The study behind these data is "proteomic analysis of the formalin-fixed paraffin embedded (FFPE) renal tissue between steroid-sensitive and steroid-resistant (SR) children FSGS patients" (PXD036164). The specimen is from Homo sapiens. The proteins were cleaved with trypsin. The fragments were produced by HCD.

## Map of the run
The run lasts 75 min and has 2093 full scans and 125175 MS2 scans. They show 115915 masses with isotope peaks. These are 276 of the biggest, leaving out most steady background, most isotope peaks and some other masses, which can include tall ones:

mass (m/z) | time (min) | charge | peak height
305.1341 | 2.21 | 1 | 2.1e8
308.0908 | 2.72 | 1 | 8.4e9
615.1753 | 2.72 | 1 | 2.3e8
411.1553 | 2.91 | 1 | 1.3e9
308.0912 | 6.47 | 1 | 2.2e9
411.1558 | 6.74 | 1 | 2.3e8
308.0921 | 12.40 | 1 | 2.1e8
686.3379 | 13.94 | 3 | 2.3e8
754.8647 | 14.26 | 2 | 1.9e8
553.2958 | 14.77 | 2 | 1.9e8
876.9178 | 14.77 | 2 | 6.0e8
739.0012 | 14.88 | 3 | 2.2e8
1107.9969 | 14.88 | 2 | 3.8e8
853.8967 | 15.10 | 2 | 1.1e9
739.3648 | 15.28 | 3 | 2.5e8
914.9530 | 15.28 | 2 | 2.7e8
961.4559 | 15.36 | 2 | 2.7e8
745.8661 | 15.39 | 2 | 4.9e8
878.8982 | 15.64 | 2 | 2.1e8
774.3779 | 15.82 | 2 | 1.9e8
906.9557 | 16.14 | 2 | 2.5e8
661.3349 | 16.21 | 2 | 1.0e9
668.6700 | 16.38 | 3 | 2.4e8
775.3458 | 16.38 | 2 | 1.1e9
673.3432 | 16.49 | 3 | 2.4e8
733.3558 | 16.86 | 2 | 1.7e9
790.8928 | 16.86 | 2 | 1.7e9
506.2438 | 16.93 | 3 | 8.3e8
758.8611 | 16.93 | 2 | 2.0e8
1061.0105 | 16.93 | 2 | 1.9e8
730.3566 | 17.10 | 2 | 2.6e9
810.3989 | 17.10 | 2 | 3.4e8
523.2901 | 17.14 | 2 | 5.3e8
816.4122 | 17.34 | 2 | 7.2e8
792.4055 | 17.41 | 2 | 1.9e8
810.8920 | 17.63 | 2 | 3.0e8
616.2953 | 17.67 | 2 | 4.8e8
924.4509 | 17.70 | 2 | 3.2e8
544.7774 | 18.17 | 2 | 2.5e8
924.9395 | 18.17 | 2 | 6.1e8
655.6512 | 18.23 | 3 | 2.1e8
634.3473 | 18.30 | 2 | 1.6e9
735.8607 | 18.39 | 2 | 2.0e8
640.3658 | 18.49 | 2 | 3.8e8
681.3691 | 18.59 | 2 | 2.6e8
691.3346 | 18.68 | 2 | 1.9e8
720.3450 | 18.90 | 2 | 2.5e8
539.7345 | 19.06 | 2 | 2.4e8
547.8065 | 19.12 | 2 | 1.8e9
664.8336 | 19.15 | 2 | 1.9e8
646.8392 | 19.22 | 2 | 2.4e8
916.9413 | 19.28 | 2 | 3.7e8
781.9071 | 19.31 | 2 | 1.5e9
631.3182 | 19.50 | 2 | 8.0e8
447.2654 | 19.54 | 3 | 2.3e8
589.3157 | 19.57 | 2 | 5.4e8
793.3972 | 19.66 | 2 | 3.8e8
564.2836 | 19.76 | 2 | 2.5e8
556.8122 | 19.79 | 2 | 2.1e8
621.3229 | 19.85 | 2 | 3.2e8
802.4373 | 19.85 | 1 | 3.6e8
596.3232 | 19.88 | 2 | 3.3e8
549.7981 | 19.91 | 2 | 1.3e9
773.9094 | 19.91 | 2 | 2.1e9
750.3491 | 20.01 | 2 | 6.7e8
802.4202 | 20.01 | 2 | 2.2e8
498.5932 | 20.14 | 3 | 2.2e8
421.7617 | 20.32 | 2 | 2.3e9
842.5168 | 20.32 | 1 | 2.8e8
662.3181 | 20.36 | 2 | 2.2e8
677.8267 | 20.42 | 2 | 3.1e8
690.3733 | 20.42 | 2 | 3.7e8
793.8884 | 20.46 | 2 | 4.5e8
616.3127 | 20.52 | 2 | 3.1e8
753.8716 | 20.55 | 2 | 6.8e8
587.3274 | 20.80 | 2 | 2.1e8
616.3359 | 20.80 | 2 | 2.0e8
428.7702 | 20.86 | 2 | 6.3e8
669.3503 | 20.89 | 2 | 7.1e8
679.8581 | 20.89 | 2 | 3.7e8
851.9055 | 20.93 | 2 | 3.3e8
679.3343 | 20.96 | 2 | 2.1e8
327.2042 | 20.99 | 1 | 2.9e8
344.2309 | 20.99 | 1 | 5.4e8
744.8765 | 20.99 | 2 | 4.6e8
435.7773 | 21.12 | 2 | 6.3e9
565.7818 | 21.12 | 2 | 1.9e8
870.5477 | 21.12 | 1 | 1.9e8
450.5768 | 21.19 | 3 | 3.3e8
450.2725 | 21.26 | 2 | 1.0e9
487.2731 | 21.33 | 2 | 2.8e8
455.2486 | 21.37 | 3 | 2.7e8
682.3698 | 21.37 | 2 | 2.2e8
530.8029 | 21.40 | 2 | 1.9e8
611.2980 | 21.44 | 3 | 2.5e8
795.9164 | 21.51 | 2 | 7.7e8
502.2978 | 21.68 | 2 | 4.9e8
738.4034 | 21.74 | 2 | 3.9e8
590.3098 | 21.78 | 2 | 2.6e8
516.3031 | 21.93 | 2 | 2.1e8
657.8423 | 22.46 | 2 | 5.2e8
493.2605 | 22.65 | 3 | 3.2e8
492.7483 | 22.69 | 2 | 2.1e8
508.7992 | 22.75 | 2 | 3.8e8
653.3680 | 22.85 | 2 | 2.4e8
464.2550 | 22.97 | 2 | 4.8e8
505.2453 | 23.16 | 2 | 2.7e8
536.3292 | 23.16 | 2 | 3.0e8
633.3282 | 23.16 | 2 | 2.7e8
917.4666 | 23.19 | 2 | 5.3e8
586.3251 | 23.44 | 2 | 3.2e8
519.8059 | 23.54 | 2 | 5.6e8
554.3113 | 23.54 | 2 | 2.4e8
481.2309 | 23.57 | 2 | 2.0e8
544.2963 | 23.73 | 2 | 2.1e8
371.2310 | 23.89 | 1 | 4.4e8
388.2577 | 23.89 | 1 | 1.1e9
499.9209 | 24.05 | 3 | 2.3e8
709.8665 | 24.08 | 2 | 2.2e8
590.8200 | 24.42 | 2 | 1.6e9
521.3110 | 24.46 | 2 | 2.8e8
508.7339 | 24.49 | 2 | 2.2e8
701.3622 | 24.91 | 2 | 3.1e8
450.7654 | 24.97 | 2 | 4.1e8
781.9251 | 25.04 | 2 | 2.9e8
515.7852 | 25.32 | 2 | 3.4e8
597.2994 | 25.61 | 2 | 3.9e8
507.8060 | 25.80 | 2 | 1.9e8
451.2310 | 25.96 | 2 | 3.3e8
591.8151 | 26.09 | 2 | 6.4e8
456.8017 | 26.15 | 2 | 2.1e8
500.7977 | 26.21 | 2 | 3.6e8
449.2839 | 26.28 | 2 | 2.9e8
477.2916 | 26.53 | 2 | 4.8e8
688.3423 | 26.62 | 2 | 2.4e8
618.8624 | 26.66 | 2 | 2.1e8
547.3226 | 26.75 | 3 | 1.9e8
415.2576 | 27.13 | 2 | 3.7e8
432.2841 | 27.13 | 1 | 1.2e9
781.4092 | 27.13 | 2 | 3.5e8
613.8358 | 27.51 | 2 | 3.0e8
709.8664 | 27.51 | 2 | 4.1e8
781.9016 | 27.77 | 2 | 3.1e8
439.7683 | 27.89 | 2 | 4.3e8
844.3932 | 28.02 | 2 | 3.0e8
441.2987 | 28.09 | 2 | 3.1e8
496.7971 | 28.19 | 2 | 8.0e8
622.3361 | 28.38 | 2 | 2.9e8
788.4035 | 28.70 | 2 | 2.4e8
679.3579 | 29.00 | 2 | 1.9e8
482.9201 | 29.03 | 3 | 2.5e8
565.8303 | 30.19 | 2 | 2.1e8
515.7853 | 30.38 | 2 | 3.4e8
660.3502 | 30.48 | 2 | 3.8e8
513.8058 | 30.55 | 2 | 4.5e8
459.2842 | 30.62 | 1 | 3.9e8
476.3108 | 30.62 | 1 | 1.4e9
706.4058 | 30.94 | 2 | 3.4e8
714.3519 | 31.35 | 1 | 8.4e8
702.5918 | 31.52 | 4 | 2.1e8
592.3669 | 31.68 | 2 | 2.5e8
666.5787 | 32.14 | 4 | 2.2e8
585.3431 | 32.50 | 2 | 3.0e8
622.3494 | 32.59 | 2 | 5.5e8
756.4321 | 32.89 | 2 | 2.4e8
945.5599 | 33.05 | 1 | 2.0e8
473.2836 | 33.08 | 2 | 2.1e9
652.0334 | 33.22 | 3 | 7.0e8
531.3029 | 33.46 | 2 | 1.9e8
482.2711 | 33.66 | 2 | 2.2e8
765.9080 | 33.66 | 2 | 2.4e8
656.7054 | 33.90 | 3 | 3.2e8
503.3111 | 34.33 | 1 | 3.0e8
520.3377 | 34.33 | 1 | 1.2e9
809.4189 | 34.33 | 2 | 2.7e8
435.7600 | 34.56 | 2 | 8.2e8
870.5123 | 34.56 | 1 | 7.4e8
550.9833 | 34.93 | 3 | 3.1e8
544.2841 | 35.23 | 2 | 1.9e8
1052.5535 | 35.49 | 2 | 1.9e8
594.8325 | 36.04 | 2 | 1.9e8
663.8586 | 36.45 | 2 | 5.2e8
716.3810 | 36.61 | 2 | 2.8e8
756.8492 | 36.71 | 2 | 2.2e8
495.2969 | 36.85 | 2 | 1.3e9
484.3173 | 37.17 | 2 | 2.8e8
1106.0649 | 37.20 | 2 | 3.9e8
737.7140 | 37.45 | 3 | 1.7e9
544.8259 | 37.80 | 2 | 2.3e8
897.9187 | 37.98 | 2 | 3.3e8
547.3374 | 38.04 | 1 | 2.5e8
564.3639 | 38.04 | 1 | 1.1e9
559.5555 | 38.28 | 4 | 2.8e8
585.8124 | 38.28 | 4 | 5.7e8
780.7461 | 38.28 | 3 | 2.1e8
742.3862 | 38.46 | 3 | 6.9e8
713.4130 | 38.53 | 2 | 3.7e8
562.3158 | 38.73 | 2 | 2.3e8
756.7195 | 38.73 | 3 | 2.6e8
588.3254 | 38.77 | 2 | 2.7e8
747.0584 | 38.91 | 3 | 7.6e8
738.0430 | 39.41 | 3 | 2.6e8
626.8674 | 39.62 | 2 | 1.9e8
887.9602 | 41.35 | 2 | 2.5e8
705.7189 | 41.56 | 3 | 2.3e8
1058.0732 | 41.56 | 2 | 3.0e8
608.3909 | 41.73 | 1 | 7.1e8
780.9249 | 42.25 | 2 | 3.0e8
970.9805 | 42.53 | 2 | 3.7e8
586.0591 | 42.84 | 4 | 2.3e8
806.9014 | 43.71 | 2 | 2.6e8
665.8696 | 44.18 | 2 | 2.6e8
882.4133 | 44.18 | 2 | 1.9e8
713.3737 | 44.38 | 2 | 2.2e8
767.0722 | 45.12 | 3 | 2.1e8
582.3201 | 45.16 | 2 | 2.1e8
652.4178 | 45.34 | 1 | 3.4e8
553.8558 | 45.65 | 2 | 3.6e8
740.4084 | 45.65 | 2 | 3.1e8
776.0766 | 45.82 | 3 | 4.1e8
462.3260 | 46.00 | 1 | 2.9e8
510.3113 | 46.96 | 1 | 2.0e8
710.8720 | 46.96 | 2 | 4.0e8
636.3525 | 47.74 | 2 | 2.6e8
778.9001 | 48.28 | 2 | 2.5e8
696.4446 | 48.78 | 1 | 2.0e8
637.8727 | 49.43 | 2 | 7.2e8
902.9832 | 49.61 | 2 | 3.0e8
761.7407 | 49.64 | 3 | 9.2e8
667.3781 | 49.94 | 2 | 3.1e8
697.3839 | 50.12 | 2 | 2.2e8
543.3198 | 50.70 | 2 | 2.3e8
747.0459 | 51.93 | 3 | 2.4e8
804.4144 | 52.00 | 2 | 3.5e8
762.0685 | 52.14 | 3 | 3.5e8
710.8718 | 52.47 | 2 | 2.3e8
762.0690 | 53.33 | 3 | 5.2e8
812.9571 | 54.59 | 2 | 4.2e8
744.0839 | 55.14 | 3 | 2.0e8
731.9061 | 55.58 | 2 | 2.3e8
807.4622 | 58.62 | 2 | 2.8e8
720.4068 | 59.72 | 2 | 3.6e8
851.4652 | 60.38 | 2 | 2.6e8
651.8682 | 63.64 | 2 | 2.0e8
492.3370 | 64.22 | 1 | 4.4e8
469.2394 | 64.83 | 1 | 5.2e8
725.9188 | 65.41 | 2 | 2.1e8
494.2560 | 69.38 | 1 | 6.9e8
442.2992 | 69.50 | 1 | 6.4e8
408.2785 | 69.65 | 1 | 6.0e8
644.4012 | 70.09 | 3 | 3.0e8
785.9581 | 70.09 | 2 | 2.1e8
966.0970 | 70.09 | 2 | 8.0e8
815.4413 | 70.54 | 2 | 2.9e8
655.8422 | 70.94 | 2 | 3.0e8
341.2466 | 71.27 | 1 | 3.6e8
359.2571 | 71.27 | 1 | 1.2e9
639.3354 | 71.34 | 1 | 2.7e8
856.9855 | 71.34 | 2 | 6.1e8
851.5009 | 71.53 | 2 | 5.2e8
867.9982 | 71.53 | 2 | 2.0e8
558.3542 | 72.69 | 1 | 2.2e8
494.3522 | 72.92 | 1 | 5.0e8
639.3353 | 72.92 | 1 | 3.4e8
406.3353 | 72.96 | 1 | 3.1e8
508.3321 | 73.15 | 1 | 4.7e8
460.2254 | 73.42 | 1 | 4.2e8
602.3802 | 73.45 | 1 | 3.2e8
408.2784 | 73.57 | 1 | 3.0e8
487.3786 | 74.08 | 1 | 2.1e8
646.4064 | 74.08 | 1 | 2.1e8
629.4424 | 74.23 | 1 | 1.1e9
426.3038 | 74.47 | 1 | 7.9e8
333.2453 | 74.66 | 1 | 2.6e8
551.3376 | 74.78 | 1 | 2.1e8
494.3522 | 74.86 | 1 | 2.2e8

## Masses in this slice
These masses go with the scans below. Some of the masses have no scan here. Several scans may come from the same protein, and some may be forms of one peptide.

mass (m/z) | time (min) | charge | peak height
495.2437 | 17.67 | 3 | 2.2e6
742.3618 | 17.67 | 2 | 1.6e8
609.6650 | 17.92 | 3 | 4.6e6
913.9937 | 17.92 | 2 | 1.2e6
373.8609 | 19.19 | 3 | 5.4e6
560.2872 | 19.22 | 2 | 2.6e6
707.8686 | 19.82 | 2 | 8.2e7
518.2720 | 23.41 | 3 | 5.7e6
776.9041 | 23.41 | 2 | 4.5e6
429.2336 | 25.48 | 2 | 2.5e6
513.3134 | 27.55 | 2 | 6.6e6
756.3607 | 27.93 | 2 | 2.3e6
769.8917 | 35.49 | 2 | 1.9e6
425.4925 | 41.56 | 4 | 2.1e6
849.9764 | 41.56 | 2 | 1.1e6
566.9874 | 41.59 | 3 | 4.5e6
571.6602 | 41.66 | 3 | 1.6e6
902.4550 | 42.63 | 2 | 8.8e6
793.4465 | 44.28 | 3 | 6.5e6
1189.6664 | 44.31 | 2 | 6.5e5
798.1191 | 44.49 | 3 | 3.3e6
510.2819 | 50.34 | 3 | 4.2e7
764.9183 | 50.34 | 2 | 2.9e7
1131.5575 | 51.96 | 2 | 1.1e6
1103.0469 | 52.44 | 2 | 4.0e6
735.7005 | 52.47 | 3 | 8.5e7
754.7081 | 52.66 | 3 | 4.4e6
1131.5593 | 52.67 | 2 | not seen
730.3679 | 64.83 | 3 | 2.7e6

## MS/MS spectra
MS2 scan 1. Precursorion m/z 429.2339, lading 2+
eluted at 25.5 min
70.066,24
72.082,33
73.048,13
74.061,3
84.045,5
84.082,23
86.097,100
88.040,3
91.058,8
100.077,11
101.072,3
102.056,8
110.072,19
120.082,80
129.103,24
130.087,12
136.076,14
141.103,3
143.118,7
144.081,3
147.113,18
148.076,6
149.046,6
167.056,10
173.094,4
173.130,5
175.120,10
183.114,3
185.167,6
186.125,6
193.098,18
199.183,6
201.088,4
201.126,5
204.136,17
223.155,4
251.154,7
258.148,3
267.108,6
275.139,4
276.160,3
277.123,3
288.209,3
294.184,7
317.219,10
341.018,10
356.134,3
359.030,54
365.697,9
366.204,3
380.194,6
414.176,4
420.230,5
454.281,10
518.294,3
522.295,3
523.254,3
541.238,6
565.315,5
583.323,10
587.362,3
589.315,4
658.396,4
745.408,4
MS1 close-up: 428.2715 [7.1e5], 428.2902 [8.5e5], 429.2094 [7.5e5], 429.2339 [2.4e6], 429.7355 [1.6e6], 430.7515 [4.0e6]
Putative peptide: [+27.9949]-VFEHIGK
Chance of being right: 90%
Protein: Catalase (CAT, P04040)
Assignments:
y1	147.113
y2	204.136
y3	317.219
y4	454.281
y5	583.323
y6²⁺	365.697
b2	275.139
b4	541.238
y1-H2O	129.103
y1-NH3	130.087
y2-H2O	186.125
y5-H2O	565.315
a1	100.077
precursor-H2O²⁺	420.230
internal EH	267.108
internal EHI	380.194
internal FEH	414.176
imm V	72.082
imm E-H2O	84.045
imm K-NH3	84.082
imm L/I	86.097
imm E	102.056
imm H	110.072
imm F	120.082

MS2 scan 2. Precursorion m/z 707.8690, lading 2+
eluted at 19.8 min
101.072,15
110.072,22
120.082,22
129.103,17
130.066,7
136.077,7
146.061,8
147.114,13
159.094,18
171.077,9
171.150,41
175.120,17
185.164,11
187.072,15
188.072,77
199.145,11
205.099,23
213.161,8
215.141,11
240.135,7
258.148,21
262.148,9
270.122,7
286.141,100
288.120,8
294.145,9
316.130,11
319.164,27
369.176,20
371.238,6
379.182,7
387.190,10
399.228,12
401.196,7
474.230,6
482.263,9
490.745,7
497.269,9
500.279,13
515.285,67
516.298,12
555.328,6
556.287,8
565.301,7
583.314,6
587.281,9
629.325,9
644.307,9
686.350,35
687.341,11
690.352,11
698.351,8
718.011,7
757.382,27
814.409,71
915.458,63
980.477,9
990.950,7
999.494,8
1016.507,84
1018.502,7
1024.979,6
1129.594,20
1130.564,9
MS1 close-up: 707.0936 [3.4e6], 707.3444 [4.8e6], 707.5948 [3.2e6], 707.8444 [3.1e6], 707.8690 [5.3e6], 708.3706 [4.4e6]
Putative peptide: ADVLTTGAGNPVGDK
Chance of being right: 99%
Protein: Catalase (CAT, P04040)
Assignments:
y1	147.114
y3	319.164
y5	515.285
y6	629.325
y7	686.350
y8	757.382
y9	814.409
y10	915.458
y11	1016.507
y12	1129.594
y12²⁺	565.301
b2	187.072
b3	286.141
b4	399.228
b5	500.279
y1-H2O	129.103
y5-H2O	497.269
y12-H2O²⁺	556.287
b5-H2O	482.263
b6-H2O	583.314
b11-NH3	980.477
a3	258.148
internal VL-CO	185.164
internal VL	213.161
internal LT	215.141

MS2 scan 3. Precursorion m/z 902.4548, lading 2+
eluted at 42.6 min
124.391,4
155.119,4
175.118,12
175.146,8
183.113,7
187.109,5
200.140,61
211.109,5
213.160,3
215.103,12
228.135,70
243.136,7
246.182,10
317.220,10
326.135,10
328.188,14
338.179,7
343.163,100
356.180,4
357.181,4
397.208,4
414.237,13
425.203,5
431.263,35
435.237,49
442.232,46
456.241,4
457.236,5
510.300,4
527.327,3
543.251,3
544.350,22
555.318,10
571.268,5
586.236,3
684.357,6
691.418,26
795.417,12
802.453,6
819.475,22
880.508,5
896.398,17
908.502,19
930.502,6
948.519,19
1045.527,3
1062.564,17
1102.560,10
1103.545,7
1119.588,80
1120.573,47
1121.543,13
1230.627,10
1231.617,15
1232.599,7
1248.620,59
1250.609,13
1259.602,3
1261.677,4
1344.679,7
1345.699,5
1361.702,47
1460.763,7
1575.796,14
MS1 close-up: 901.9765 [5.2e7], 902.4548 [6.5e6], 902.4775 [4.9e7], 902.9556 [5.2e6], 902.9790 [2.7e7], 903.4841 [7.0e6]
Putative peptide: LGPNYLHIPVNC[+47.9847]PYR
Chance of being right: 40%
Protein: Catalase (CAT, P04040), if the peptide is right
Assignments:
y1	175.118
y2	338.179
y3	435.237
y4	586.236
y7	896.398
y10	1259.602
b7	795.417
b8	908.502
a8	880.508

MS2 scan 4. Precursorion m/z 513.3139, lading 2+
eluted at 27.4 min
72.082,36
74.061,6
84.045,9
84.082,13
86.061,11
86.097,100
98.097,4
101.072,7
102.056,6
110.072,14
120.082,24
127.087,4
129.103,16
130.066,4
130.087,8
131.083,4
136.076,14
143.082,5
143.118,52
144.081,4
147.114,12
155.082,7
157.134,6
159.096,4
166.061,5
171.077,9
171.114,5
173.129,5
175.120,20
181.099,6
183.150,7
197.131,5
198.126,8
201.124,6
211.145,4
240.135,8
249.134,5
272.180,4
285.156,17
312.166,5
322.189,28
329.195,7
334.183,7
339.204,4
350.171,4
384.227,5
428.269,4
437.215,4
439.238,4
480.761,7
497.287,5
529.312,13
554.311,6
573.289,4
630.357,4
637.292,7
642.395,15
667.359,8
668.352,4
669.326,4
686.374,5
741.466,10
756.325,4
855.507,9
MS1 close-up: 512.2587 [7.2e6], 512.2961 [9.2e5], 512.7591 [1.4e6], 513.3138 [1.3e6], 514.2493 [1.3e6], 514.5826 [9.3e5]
Putative peptide: [+57.0215]-LNVITVGPR
Chance of being right: 90%
Protein: Catalase (CAT, P04040)
Assignments:
y1	175.120
y3	329.195
y4	428.269
y5	529.312
y6	642.395
y7	741.466
y8	855.507
b1	171.114
b2	285.156
b3	384.227
y3-NH3	312.166
a1	143.118
internal GP-CO	127.087
internal GP	155.082
internal TV-CO	173.129
internal TV	201.124
imm V	72.082
imm T	74.061
imm L/I	86.097

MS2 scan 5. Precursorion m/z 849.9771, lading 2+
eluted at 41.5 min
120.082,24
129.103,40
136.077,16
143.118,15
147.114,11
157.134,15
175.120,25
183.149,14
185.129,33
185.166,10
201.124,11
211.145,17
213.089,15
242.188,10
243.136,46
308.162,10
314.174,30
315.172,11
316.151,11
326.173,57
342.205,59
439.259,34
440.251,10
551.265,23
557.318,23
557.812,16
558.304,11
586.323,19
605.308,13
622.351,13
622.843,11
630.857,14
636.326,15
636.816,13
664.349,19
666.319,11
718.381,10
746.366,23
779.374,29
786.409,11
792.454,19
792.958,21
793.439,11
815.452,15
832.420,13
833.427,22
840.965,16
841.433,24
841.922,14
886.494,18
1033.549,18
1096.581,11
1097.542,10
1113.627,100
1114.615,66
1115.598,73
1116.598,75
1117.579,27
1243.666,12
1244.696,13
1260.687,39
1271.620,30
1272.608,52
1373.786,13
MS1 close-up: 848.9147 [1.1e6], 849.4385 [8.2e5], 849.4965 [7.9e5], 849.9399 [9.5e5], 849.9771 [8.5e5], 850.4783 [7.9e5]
Putative peptide: DPILFPSFIHSQK[+14.0157]R
Chance of being right: 35%
Protein: Catalase (CAT, P04040), if the peptide is right
Assignments:
y1	175.120
y9	1113.627
y9²⁺	557.318
y10	1260.687
y10²⁺	630.857
y11	1373.786
y13²⁺	792.454
b2	213.089
b3	326.173
b4	439.259
b5	586.323
y9-NH3	1096.581
y10-NH3	1243.666
b3-H2O	308.162
precursor-H2O²⁺	840.965
imm F	120.082
y13²⁺ iso1	792.958

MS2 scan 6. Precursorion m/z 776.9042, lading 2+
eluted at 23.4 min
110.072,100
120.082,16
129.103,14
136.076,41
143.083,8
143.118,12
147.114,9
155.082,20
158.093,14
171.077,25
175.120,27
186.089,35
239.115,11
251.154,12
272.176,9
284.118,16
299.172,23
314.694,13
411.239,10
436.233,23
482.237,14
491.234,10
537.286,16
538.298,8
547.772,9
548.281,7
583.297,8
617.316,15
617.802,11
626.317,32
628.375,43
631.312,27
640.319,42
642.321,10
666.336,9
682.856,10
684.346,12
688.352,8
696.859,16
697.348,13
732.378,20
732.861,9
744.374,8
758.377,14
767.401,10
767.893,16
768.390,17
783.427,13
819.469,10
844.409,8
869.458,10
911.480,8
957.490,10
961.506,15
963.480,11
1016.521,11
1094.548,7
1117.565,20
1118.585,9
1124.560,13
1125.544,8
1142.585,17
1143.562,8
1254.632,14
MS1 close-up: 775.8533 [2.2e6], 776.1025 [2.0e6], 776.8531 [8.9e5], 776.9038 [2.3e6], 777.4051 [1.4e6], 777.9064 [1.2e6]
Putative peptide: NAIHTFVQSGSHLAA
Chance of being right: 99%
Protein: Catalase (CAT, P04040)
Assignments:
y4	411.239
y7	642.321
y9	869.458
y10	1016.521
y11	1117.565
y12	1254.632
b2	186.089
b3	299.172
b4	436.233
b5	537.286
b6	684.346
b7	783.427
b8	911.480
b11	1142.585
b12²⁺	640.319
b13²⁺	696.859
b14²⁺	732.378
y2-H2O	143.083
b6-H2O	666.336
b11-H2O	1124.560
b11-NH3	1125.544
b12-H2O²⁺	631.312
b13-NH3²⁺	688.352
a2	158.093
precursor-H2O²⁺	767.893
precursor-NH3²⁺	768.390
internal HT	239.115
internal IH	251.154
imm H	110.072
imm F	120.082

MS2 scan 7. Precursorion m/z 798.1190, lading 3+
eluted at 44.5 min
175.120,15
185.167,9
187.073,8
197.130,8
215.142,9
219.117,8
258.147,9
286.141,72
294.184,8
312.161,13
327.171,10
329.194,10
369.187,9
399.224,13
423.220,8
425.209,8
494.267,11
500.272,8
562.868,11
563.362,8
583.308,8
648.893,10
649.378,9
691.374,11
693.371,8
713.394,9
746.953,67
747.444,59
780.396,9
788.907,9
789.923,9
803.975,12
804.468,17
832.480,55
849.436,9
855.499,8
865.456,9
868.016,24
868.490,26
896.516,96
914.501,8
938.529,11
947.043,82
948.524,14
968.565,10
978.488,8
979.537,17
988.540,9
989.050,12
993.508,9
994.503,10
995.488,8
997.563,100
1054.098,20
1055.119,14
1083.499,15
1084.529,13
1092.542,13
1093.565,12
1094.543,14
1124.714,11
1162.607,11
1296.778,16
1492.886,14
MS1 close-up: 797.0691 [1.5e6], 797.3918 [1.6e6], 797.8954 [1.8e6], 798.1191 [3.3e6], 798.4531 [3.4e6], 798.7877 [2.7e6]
Against scan 2, the neutral mass is about 977.61 Da heavier. Recurring here: scan 2's b2, b3, b4 and b5. Moved by the same mass, divided by the ion's charge: scan 2's y1 to 1124.714 (y10 here), y3 to 1296.778 (y12 here), y5 to 1492.886 (y14 here), y12²⁺ to 1054.098 (y21²⁺ here).
Putative peptide: ADVLTTGAGNPVGDK[+28.0313]LNVITVGPR
Chance of being right: 85%
Protein: Catalase (CAT, P04040)
Assignments:
y1	175.120
y3	329.194
y8	855.499
y10	1124.714
y10²⁺	562.868
y12	1296.778
y12²⁺	648.893
y14	1492.886
y14²⁺	746.953
y15²⁺	803.975
y16²⁺	832.480
y17²⁺	868.016
y18²⁺	896.516
y19²⁺	947.043
y20²⁺	997.563
y21²⁺	1054.098
b2	187.073
b3	286.141
b4	399.224
b5	500.272
y3-NH3	312.161
y19-NH3²⁺	938.529
y20-H2O²⁺	988.540
y20-NH3²⁺	989.050
b6-H2O	583.308
a3	258.147
internal PV	197.130
internal LT	215.142

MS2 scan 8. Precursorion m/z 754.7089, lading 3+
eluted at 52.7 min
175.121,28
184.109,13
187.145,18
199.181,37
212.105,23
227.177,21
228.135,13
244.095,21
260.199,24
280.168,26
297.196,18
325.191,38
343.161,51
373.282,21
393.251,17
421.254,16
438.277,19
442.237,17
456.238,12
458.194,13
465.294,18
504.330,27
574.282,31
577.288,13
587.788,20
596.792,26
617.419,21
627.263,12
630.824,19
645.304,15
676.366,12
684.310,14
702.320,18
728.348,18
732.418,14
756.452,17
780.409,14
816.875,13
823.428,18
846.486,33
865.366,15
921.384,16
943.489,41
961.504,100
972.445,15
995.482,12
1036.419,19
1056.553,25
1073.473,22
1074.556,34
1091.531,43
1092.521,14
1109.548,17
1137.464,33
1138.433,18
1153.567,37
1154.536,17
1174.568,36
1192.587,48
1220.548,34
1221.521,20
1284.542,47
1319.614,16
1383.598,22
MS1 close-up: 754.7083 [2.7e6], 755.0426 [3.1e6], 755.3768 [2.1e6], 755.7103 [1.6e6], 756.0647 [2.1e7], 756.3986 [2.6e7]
Putative peptide: [+57.0215]-GPLLVQDVVFTDEM[+15.9949]AHFDR
Chance of being right: 70%
Protein: Catalase (CAT, P04040), if the peptide is right
Assignments:
y1	175.121
y4	574.282
y5	645.304
y7	921.384
y8	1036.419
y9	1137.464
y10	1284.542
y11	1383.598
b2	212.105
b3	325.191
b4	438.277
b7	780.409
y6-CH4SO	728.348
y9-CH4SO	1073.473
y10-CH4SO	1220.548
y11-CH4SO	1319.614
a2	184.109
a3	297.196
internal VQD	343.161

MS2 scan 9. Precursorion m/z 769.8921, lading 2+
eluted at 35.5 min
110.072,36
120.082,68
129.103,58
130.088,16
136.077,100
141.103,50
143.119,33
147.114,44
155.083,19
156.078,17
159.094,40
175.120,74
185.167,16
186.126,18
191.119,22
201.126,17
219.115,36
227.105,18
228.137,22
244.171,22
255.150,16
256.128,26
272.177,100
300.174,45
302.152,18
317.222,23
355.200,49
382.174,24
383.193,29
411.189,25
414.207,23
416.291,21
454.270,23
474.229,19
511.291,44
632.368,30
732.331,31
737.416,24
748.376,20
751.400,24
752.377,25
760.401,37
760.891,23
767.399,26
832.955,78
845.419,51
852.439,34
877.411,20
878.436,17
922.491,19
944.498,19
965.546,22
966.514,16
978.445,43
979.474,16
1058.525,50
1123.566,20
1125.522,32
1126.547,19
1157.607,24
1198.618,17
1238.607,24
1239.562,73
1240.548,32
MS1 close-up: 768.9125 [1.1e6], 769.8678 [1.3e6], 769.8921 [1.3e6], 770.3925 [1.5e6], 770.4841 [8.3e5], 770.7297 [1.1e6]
Putative peptide: AFYVNVLNE[+57.0215]EQR
Chance of being right: 40%
Alternatives: AFYVNVLNEE[+57.0215]QR (30%)
The site of the modification is ambiguous.
Protein: Catalase (CAT, P04040), if the peptide is right
Assignments, assuming the first:
y1	175.120
y5	732.331
y6	845.419
y7	944.498
y8	1058.525
y9	1157.607
b2	219.115
b3	382.174
y3-H2O	414.207
a2	191.119
precursor-H2O²⁺	760.891
imm F	120.082
imm Y	136.077

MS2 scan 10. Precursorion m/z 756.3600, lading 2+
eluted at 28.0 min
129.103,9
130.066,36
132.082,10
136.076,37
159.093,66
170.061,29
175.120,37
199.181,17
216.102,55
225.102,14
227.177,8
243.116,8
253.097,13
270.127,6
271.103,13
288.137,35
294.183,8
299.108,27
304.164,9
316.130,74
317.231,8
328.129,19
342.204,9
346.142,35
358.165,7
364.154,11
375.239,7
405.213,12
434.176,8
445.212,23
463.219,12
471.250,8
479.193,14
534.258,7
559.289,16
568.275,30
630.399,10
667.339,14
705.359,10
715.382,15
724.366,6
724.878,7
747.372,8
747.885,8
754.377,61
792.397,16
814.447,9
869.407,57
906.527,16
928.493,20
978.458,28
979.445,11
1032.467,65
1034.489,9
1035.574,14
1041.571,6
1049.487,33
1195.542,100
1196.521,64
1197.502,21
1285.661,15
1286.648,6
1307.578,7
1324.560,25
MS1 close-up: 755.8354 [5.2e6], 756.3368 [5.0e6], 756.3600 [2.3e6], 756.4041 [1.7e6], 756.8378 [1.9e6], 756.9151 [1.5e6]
Putative peptide: [+27.9949]-FSTVAGESGSADTVR
Chance of being right: 85%
Protein: Catalase (CAT, P04040)
Assignments:
y1	175.120
y3	375.239
y7	705.359
y8	792.397
y10	978.458
y11	1049.487
b3	364.154
b4	463.219
b5	534.258
y11-NH3	1032.467
b3-H2O	346.142
b4-H2O	445.212

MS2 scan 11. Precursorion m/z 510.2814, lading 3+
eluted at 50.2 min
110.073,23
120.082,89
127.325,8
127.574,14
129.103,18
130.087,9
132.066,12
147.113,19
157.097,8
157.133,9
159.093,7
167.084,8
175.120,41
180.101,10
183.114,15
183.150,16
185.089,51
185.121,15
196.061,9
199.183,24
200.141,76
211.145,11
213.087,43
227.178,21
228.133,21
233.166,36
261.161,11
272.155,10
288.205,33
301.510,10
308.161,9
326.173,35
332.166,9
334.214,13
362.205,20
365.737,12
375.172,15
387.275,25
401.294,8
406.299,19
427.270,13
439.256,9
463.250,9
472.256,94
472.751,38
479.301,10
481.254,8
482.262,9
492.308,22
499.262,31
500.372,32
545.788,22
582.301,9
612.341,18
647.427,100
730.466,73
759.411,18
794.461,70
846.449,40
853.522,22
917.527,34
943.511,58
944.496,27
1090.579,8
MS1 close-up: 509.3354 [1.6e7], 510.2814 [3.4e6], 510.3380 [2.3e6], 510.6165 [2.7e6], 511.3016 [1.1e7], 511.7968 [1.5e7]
Putative peptide: DPILFPSFIHSQK
Chance of being right: 99%
Protein: Catalase (CAT, P04040)
Assignments:
y1	147.113
y3	362.205
y4	499.262
y5	612.341
y6	759.411
y7	846.449
y8	943.511
y8²⁺	472.256
y9	1090.579
y9²⁺	545.788
b2	213.087
b3	326.173
b4	439.256
y1-H2O	129.103
y1-NH3	130.087
y4-H2O	481.254
y8-H2O²⁺	463.250
b3-H2O	308.161
a2	185.089
internal PSFIH	582.301
imm H	110.073
imm F	120.082

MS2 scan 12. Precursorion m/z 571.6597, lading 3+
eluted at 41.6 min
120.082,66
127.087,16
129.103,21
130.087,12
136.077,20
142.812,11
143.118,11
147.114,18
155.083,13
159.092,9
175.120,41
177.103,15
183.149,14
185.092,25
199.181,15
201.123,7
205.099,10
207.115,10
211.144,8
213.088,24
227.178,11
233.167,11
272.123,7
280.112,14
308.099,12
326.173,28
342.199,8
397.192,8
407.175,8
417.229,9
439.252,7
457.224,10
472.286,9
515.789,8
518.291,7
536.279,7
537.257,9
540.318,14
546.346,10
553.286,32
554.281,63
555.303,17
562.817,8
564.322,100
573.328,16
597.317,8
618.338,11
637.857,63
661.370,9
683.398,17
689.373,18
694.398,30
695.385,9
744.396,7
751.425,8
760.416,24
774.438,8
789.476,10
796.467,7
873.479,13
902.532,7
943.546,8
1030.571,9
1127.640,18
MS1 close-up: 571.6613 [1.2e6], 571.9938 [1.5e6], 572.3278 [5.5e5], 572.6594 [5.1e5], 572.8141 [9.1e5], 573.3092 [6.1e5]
Against scan 11, the neutral mass is about 184.13 Da heavier. Shared peaks include scan 11's b2, b3 and b4. Shifted by that mass: scan 11's y3 to 546.346 (y4 here), y4 to 683.398 (y5 here), y5 to 796.467 (y6 here), y6 to 943.546 (y7 here), y8 to 1127.640 (y9 here).
Putative peptide: DPILFPSFIHSQK[+28.0313]R
Chance of being right: 85%
Protein: Catalase (CAT, P04040)
Assignments:
y1	175.120
y4	546.346
y5	683.398
y5²⁺	342.199
y6	796.467
y7	943.546
y7²⁺	472.286
y8²⁺	515.789
y9	1127.640
y9²⁺	564.322
y10²⁺	637.857
y11²⁺	694.398
b2	213.088
b3	326.173
b4	439.252
b9	1030.571
y9-H2O²⁺	555.303
a2	185.092
internal PI-CO	183.149
internal IL-CO	199.181
internal PI	211.144
internal IL	227.178
imm F	120.082

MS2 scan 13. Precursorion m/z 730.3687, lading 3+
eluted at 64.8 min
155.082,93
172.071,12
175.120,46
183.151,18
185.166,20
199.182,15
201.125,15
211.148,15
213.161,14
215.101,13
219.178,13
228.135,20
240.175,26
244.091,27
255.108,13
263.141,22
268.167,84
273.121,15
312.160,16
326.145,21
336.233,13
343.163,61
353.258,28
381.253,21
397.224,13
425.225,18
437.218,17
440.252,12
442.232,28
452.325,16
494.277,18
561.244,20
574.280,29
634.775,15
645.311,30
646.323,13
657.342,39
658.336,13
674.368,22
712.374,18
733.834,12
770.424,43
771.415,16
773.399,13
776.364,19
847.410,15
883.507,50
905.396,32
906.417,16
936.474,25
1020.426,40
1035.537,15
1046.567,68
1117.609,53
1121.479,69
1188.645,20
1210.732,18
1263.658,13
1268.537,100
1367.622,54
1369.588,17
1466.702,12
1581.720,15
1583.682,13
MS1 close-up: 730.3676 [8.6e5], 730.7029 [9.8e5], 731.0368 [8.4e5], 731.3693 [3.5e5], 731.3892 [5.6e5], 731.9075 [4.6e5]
Putative peptide: GPLLVQDVVFTDEMAHFDR
Chance of being right: 99%
Protein: Catalase (CAT, P04040)
Assignments:
y1	175.120
y3	437.218
y4	574.280
y5	645.311
y6	776.364
y7	905.396
y8	1020.426
y9	1121.479
y9²⁺	561.244
y10	1268.537
y10²⁺	634.775
y11	1367.622
y12	1466.702
y12²⁺	733.834
y13	1581.720
b2	155.082
b3	268.167
b4	381.253
y2-NH3	273.121
a3	240.175
a4	353.258
internal PL-CO	183.151
internal LV-CO	185.166
internal PL	211.148
internal LV	213.161
internal VQ	228.135
internal VQD	343.163
internal VQDV	442.232
Probable second peptide in the scan: GNTAAYLLYAFTR [z=2] - y4 494.277, y5 657.342, y6 770.424, y7 883.507, y9 1117.609, y10 1188.645

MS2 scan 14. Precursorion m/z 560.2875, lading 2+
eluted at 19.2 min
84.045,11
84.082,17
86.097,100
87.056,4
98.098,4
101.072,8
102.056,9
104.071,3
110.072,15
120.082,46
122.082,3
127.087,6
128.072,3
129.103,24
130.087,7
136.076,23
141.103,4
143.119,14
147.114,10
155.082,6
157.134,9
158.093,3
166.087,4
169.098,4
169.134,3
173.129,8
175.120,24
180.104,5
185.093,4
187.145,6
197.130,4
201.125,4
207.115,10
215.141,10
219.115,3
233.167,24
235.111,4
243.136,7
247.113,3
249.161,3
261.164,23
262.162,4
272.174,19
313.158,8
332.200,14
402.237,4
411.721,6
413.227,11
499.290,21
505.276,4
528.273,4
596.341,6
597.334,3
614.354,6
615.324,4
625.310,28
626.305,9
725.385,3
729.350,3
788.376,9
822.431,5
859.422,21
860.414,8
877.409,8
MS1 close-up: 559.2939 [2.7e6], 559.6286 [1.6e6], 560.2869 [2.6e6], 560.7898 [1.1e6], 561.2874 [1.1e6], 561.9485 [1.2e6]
Putative peptide: LFAYPDTHR
Chance of being right: 98%
Protein: Catalase (CAT, P04040)
Assignments:
y1	175.120
y3	413.227
y5	625.310
y5²⁺	313.158
y6	788.376
y7	859.422
b2	261.164
b3	332.200
y1-NH3	158.093
a2	233.167
internal AY-CO	207.115
internal FA	219.115
internal AY	235.111
imm L/I	86.097
imm H	110.072
imm F	120.082
imm Y	136.076

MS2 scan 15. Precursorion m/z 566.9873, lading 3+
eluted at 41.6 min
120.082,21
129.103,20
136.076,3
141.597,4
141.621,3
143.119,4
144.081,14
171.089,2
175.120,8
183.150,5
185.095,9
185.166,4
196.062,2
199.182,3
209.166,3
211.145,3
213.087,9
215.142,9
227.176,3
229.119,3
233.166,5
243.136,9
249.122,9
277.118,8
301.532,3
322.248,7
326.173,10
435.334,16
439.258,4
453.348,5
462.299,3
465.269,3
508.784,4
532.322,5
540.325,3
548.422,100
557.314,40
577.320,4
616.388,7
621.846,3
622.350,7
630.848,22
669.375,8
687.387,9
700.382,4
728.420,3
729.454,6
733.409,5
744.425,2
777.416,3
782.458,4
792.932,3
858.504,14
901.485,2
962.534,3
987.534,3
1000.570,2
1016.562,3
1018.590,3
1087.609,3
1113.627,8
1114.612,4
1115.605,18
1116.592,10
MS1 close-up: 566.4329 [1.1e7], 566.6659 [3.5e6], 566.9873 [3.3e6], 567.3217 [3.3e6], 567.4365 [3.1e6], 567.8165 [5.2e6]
Against scan 12, the neutral mass is about 14.02 Da lighter. Recurring here: that scan's b2, b3, b4 and y1. Moved by the same mass, divided by the ion's charge: that scan's y4 to 532.322, y5 to 669.375, y6 to 782.458, y7²⁺ to 465.269, y8²⁺ to 508.784.
Putative peptide: DPILFPSFIHSQK[+14.0157]R
Chance of being right: 85%
Protein: Catalase (CAT, P04040)
Assignments:
y1	175.120
y4	532.322
y5	669.375
y6	782.458
y7²⁺	465.269
y8	1016.562
y8²⁺	508.784
y9	1113.627
y9²⁺	557.314
y10²⁺	630.848
y11²⁺	687.387
b2	213.087
b3	326.173
b4	439.258
y10-H2O²⁺	621.846
a2	185.095
imm F	120.082

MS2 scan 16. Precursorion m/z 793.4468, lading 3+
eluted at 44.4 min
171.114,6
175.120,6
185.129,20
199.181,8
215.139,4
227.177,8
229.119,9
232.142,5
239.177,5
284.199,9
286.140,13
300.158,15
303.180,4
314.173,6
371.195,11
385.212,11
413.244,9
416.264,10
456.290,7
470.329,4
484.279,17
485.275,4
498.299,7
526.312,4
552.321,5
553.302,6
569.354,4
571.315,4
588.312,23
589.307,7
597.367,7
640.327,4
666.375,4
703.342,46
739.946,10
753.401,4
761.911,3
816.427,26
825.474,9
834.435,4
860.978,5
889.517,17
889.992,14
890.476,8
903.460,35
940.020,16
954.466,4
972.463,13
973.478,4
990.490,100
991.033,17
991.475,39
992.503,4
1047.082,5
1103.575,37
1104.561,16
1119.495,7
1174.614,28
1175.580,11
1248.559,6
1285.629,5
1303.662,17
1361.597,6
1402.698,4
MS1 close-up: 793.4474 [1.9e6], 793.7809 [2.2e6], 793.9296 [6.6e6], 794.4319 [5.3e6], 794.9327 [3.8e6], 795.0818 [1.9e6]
Putative peptide: no reliable match

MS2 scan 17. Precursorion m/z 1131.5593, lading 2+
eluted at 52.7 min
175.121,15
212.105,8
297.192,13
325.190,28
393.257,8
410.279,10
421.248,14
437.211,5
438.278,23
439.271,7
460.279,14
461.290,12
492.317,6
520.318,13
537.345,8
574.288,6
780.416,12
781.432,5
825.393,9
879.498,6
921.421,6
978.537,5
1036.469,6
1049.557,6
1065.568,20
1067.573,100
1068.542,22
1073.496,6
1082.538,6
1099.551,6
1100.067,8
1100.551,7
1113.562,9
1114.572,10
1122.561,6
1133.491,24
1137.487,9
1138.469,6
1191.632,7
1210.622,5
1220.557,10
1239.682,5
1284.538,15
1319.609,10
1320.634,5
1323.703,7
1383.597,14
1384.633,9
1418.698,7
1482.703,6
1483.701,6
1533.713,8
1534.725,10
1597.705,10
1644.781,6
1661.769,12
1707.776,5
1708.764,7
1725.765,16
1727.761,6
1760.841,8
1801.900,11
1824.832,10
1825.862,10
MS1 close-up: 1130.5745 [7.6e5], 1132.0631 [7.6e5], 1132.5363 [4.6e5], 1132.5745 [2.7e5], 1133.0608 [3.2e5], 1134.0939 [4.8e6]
Putative peptide: [+57.0215]-GPLLVQDVVFTDEM[+15.9949]AHFDR
Chance of being right: 65%
Protein: Catalase (CAT, P04040), if the peptide is right
Assignments:
y1	175.121
y3	437.211
y9	1137.487
y10	1284.538
y11	1383.597
y12	1482.703
y13	1597.705
y14	1725.765
y15	1824.832
b2	212.105
b3	325.190
b4	438.278
b5	537.345
b7	780.416
b8	879.498
b16	1825.862
y11-CH4SO	1319.609
y13-CH4SO	1533.713
y14-CH4SO	1661.769
y14-H2O	1707.776
y14-NH3	1708.764
y15-CH4SO	1760.841
b12-H2O	1323.703
a3	297.192
a4	410.279
precursor-CH4SO²⁺	1099.551
precursor-H2O²⁺	1122.561
y12 iso1	1483.701
y13-CH4SO iso1	1534.725

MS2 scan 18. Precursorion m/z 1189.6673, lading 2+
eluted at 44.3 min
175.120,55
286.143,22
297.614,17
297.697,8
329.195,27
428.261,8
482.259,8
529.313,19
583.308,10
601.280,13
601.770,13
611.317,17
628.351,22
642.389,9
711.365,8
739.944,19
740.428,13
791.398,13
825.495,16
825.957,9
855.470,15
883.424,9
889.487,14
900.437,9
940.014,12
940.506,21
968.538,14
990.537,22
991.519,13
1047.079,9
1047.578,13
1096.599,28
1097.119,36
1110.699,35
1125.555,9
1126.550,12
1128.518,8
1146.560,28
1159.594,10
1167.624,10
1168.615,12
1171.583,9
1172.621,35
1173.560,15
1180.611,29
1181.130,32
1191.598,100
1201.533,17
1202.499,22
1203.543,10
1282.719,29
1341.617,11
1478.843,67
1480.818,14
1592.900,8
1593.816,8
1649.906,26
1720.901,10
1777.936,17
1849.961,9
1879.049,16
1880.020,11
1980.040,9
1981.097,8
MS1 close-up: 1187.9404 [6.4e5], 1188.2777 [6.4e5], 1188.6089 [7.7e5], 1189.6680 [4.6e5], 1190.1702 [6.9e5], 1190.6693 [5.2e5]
Against scan 7, the neutral mass is about 14.02 Da lighter. The peaks in common include scan 7's b3, y1 and y3. Shifted by that mass, divided by the ion's charge: that scan's y10 to 1110.699, y14 to 1478.843, y14²⁺ to 739.944, y19²⁺ to 940.014, y20²⁺ to 990.537.
Putative peptide: ADVLTTGAGNPVGDK[+14.0157]LNVITVGPR
Chance of being right: 85%
Protein: Catalase (CAT, P04040)
Assignments:
y1	175.120
y3	329.195
y4	428.261
y5	529.313
y6	642.389
y10	1110.699
y12	1282.719
y14	1478.843
y14²⁺	739.944
y15	1592.900
y16	1649.906
y18²⁺	889.487
y19	1879.049
y19²⁺	940.014
y20	1980.040
y20²⁺	990.537
y21²⁺	1047.079
y22²⁺	1096.599
b3	286.143
b10	900.437
b19	1849.961
b5-H2O	482.259
b6-H2O	583.308
b8-H2O	711.365
b10-NH3	883.424
precursor-NH3²⁺	1181.130
y21²⁺ iso1	1047.578

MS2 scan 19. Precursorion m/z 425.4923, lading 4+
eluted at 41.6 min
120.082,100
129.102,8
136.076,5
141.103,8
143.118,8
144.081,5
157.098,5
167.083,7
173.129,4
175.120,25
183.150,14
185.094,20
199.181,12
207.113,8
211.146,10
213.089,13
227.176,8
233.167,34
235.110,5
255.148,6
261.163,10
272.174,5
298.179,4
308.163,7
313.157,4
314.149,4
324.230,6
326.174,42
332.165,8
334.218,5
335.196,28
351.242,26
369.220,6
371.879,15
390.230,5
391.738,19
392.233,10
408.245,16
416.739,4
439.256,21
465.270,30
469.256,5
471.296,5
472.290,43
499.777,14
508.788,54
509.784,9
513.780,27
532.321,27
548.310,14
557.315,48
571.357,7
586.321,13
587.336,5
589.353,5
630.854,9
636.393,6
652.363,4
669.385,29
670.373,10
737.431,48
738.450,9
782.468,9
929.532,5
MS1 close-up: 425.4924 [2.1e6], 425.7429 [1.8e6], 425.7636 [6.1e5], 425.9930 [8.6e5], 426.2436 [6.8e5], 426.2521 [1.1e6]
The same neutral mass as scan 15, at another charge and at about the same time. Shared peaks include scan 15's y1, y4, y5, y6, y7²⁺, y8²⁺, y9²⁺ and y10²⁺.
Putative peptide: DPILFPSFIHSQK[+14.0157]R
Chance of being right: 85%
Protein: Catalase (CAT, P04040)
Assignments:
y1	175.120
y4	532.321
y5	669.385
y5²⁺	335.196
y6	782.468
y6²⁺	391.738
y7	929.532
y7²⁺	465.270
y8²⁺	508.788
y9²⁺	557.315
y9³⁺	371.879
y10²⁺	630.854
b2	213.089
b3	326.174
b4	439.256
b5	586.321
y5-NH3	652.363
y8-H2O²⁺	499.777
y9-H2O²⁺	548.310
b3-H2O	308.163
a2	185.094
a3	298.179
internal PI-CO	183.150
internal IL-CO	199.181
internal SF-CO	207.113
internal PI	211.146
internal IL	227.176
internal LF-CO	233.167
internal SF	235.110
internal LF	261.163
internal FPS-H2O	314.149
internal PIL	324.230
internal FPS	332.165
internal PILF	471.296
imm F	120.082

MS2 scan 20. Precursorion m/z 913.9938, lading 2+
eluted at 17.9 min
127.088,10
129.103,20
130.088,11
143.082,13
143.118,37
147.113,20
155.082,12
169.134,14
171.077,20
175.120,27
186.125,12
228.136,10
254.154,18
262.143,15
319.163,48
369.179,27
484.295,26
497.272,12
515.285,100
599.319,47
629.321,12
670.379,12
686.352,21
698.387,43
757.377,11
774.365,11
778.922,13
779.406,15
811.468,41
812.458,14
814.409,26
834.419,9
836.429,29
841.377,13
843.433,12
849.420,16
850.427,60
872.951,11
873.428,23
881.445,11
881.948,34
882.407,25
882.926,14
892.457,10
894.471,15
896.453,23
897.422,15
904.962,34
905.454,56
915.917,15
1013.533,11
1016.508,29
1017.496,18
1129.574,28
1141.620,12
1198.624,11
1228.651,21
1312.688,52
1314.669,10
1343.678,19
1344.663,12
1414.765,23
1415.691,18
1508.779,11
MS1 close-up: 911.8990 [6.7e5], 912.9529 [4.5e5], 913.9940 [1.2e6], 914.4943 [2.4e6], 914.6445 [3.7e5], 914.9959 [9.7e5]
Compared with scan 2, this peptide measures about 412.25 Da heavier. Shared peaks include scan 2's y3, y5, y6, y7, y8, y9, y11 and y12. Moved by the same mass: that scan's b2 to 599.319 (b6 here), b3 to 698.387 (b7 here), b4 to 811.468 (b8 here).
Putative peptide: AAQK[+14.0157]ADVLTTGAGNPVGDK
Chance of being right: 90%
Protein: Catalase (CAT, P04040)
Assignments:
y1	147.113
y2	262.143
y3	319.163
y5	515.285
y6	629.321
y7	686.352
y8	757.377
y9	814.409
y11	1016.508
y12	1129.574
y13	1228.651
y14	1343.678
y16²⁺	778.922
b2	143.082
b5	484.295
b6	599.319
b7	698.387
b8	811.468
b12	1141.620
b13	1198.624
b14	1312.688
b16	1508.779
y1-H2O	129.103
y1-NH3	130.088
y5-H2O	497.272
y17-NH3²⁺	834.419
precursor-H2O²⁺	904.962
precursor-NH3²⁺	905.454
internal PVGD	369.179

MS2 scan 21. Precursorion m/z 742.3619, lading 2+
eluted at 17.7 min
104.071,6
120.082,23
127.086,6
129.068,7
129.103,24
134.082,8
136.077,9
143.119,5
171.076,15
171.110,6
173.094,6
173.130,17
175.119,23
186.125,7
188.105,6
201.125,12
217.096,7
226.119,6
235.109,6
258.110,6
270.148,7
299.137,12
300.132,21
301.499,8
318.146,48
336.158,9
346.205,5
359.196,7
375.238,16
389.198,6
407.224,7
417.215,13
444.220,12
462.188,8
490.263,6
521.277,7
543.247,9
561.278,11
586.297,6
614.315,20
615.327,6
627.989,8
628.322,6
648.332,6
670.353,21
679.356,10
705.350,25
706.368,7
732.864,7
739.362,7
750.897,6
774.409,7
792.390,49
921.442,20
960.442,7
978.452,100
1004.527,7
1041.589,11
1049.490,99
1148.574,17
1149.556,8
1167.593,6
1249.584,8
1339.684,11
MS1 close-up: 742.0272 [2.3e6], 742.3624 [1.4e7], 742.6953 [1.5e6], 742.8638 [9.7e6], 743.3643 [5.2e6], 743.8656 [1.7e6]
Against scan 10, this peptide measures about 28.00 Da lighter. Shared peaks include that scan's y1, y3, y7, y8, y10 and y11. Shifted by that mass: that scan's b3 to 336.158.
Putative peptide: FSTVAGESGSADTVR
Chance of being right: 99%
Protein: Catalase (CAT, P04040)
Assignments:
y1	175.119
y3	375.238
y4	490.263
y6	648.332
y7	705.350
y8	792.390
y9	921.442
y10	978.452
y11	1049.490
y12	1148.574
y13	1249.584
b2	235.109
b3	336.158
y10-H2O	960.442
b2-H2O	217.096
b3-H2O	318.146
b4-H2O	417.215
internal TV-CO	173.130
internal TV	201.125
internal AGE	258.110
internal STVA	359.196
imm F	120.082

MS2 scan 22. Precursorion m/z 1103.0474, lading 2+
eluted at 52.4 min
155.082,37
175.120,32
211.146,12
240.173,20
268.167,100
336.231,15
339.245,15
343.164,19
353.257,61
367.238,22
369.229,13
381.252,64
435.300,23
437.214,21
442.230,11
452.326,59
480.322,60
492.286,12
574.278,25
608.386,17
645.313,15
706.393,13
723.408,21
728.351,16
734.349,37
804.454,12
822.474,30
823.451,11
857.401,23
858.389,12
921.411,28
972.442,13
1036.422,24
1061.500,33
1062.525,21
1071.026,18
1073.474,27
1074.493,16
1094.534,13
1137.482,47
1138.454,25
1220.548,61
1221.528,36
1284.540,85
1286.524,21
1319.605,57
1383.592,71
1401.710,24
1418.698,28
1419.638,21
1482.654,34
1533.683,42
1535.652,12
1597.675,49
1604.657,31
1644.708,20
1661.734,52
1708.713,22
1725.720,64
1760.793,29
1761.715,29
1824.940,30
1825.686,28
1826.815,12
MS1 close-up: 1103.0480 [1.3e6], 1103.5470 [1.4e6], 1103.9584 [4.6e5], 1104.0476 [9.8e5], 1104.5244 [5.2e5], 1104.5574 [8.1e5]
Relative to scan 13, the neutral mass is about 16.00 Da heavier. Recurring here: scan 13's b2, b3, b4, y1, y3, y4 and y5. Moved by the same mass: scan 13's y8 to 1036.422, y9 to 1137.482, y10 to 1284.540, y11 to 1383.592.
Putative peptide: GPLLVQDVVFTDEM[+15.9949]AHFDR
Chance of being right: 99%
Protein: Catalase (CAT, P04040)
Assignments:
y1	175.120
y3	437.214
y4	574.278
y5	645.313
y8	1036.422
y9	1137.482
y10	1284.540
y11	1383.592
y12	1482.654
b2	155.082
b3	268.167
b4	381.252
b5	480.322
b6	608.386
b7	723.408
b8	822.474
y6-CH4SO	728.351
y7-CH4SO	857.401
y9-CH4SO	1073.474
y10-CH4SO	1220.548
y11-CH4SO	1319.605
y14-NH3	1708.713
b7-NH3	706.393
b8-H2O	804.454
a3	240.173
a4	353.257
a5	452.326
precursor-NH3²⁺	1094.534
internal PL	211.146
internal VQD	343.164
internal VQDV	442.230

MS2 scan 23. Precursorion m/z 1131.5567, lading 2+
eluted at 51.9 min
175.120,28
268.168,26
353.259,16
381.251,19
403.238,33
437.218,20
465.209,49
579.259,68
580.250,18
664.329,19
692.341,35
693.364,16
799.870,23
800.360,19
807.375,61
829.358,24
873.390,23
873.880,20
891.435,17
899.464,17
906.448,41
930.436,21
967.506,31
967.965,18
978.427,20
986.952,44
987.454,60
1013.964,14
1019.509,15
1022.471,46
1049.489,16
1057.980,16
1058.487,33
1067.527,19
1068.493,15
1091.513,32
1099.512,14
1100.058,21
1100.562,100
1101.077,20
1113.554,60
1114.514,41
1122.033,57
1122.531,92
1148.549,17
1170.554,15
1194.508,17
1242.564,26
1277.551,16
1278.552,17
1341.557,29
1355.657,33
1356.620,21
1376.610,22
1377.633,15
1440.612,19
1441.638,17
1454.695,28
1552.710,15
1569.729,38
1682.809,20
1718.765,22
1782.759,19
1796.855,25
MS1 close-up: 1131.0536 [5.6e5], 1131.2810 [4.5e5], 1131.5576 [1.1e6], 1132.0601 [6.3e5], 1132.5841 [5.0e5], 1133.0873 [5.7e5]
Compared with scan 22, the neutral mass is about 57.02 Da heavier. Recurring here: scan 22's b3, b4, y1 and y3. Moved by the same mass: that scan's y9 to 1194.508, y10 to 1341.557, y11 to 1440.612.
Putative peptide: GPLLVQDVVFTDEM[+15.9949]AH[+57.0215]FDR
Chance of being right: 60%
Alternatives: GPLLVQDVVFTDE[+57.0215]M[+15.9949]AHFDR (5%)
The site of the modification is ambiguous.
Protein: Catalase (CAT, P04040), if the peptide is right
Assignments, assuming the first:
y1	175.120
y3	437.218
y7	978.427
y9	1194.508
y10	1341.557
y11	1440.612
y14	1782.759
b3	268.168
b4	381.251
a4	353.259
precursor-H2O²⁺	1122.531

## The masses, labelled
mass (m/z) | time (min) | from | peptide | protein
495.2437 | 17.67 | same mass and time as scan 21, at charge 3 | FSTVAGESGSADTVR | CAT
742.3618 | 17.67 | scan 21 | FSTVAGESGSADTVR | CAT
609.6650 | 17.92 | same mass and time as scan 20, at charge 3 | AAQK[+14.0157]ADVLTTGAGNPVGDK | CAT
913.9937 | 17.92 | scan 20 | AAQK[+14.0157]ADVLTTGAGNPVGDK | CAT
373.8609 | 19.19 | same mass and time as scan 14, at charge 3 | LFAYPDTHR | CAT
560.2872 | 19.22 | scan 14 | LFAYPDTHR | CAT
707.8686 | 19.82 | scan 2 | ADVLTTGAGNPVGDK | CAT
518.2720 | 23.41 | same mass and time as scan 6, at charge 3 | NAIHTFVQSGSHLAA | CAT
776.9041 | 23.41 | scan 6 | NAIHTFVQSGSHLAA | CAT
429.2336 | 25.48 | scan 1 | [+27.9949]-VFEHIGK | CAT
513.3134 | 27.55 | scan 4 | [+57.0215]-LNVITVGPR | CAT
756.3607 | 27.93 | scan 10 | [+27.9949]-FSTVAGESGSADTVR | CAT
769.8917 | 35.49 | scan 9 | AFYVNVLNE[+57.0215]EQR (only a guess) | CAT, if the peptide is right
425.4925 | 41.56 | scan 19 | DPILFPSFIHSQK[+14.0157]R | CAT
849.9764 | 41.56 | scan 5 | DPILFPSFIHSQK[+14.0157]R (only a guess) | CAT, if the peptide is right
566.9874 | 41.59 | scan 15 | DPILFPSFIHSQK[+14.0157]R | CAT
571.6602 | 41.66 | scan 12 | DPILFPSFIHSQK[+28.0313]R | CAT
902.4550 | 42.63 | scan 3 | LGPNYLHIPVNC[+47.9847]PYR (only a guess) | CAT, if the peptide is right
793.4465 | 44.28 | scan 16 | unknown | -
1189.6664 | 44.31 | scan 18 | ADVLTTGAGNPVGDK[+14.0157]LNVITVGPR | CAT
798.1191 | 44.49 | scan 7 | ADVLTTGAGNPVGDK[+28.0313]LNVITVGPR | CAT
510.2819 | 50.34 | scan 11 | DPILFPSFIHSQK | CAT
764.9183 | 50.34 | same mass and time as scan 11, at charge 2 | DPILFPSFIHSQK | CAT
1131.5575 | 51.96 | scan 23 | GPLLVQDVVFTDEM[+15.9949]AH[+57.0215]FDR (uncertain) | CAT, if the peptide is right
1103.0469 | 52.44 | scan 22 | GPLLVQDVVFTDEM[+15.9949]AHFDR | CAT
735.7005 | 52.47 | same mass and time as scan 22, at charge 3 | GPLLVQDVVFTDEM[+15.9949]AHFDR | CAT
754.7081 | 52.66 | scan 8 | [+57.0215]-GPLLVQDVVFTDEM[+15.9949]AHFDR (uncertain) | CAT, if the peptide is right
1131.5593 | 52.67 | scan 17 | [+57.0215]-GPLLVQDVVFTDEM[+15.9949]AHFDR (uncertain) | CAT, if the peptide is right
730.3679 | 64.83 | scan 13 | GPLLVQDVVFTDEMAHFDR | CAT

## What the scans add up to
- Scans 1, 2, 4, 6, 7, 10, 11, 12, 13, 14, 15, 18, 19, 20, 21 and 22: 11 peptides of Catalase (CAT, P04040). These scans cover residues 20-66, 99-105, 113-127, 157-170, 355-363 and 507-521 of its 527 residues. Scans 3, 5, 8, 9, 17 and 23 may belong here too.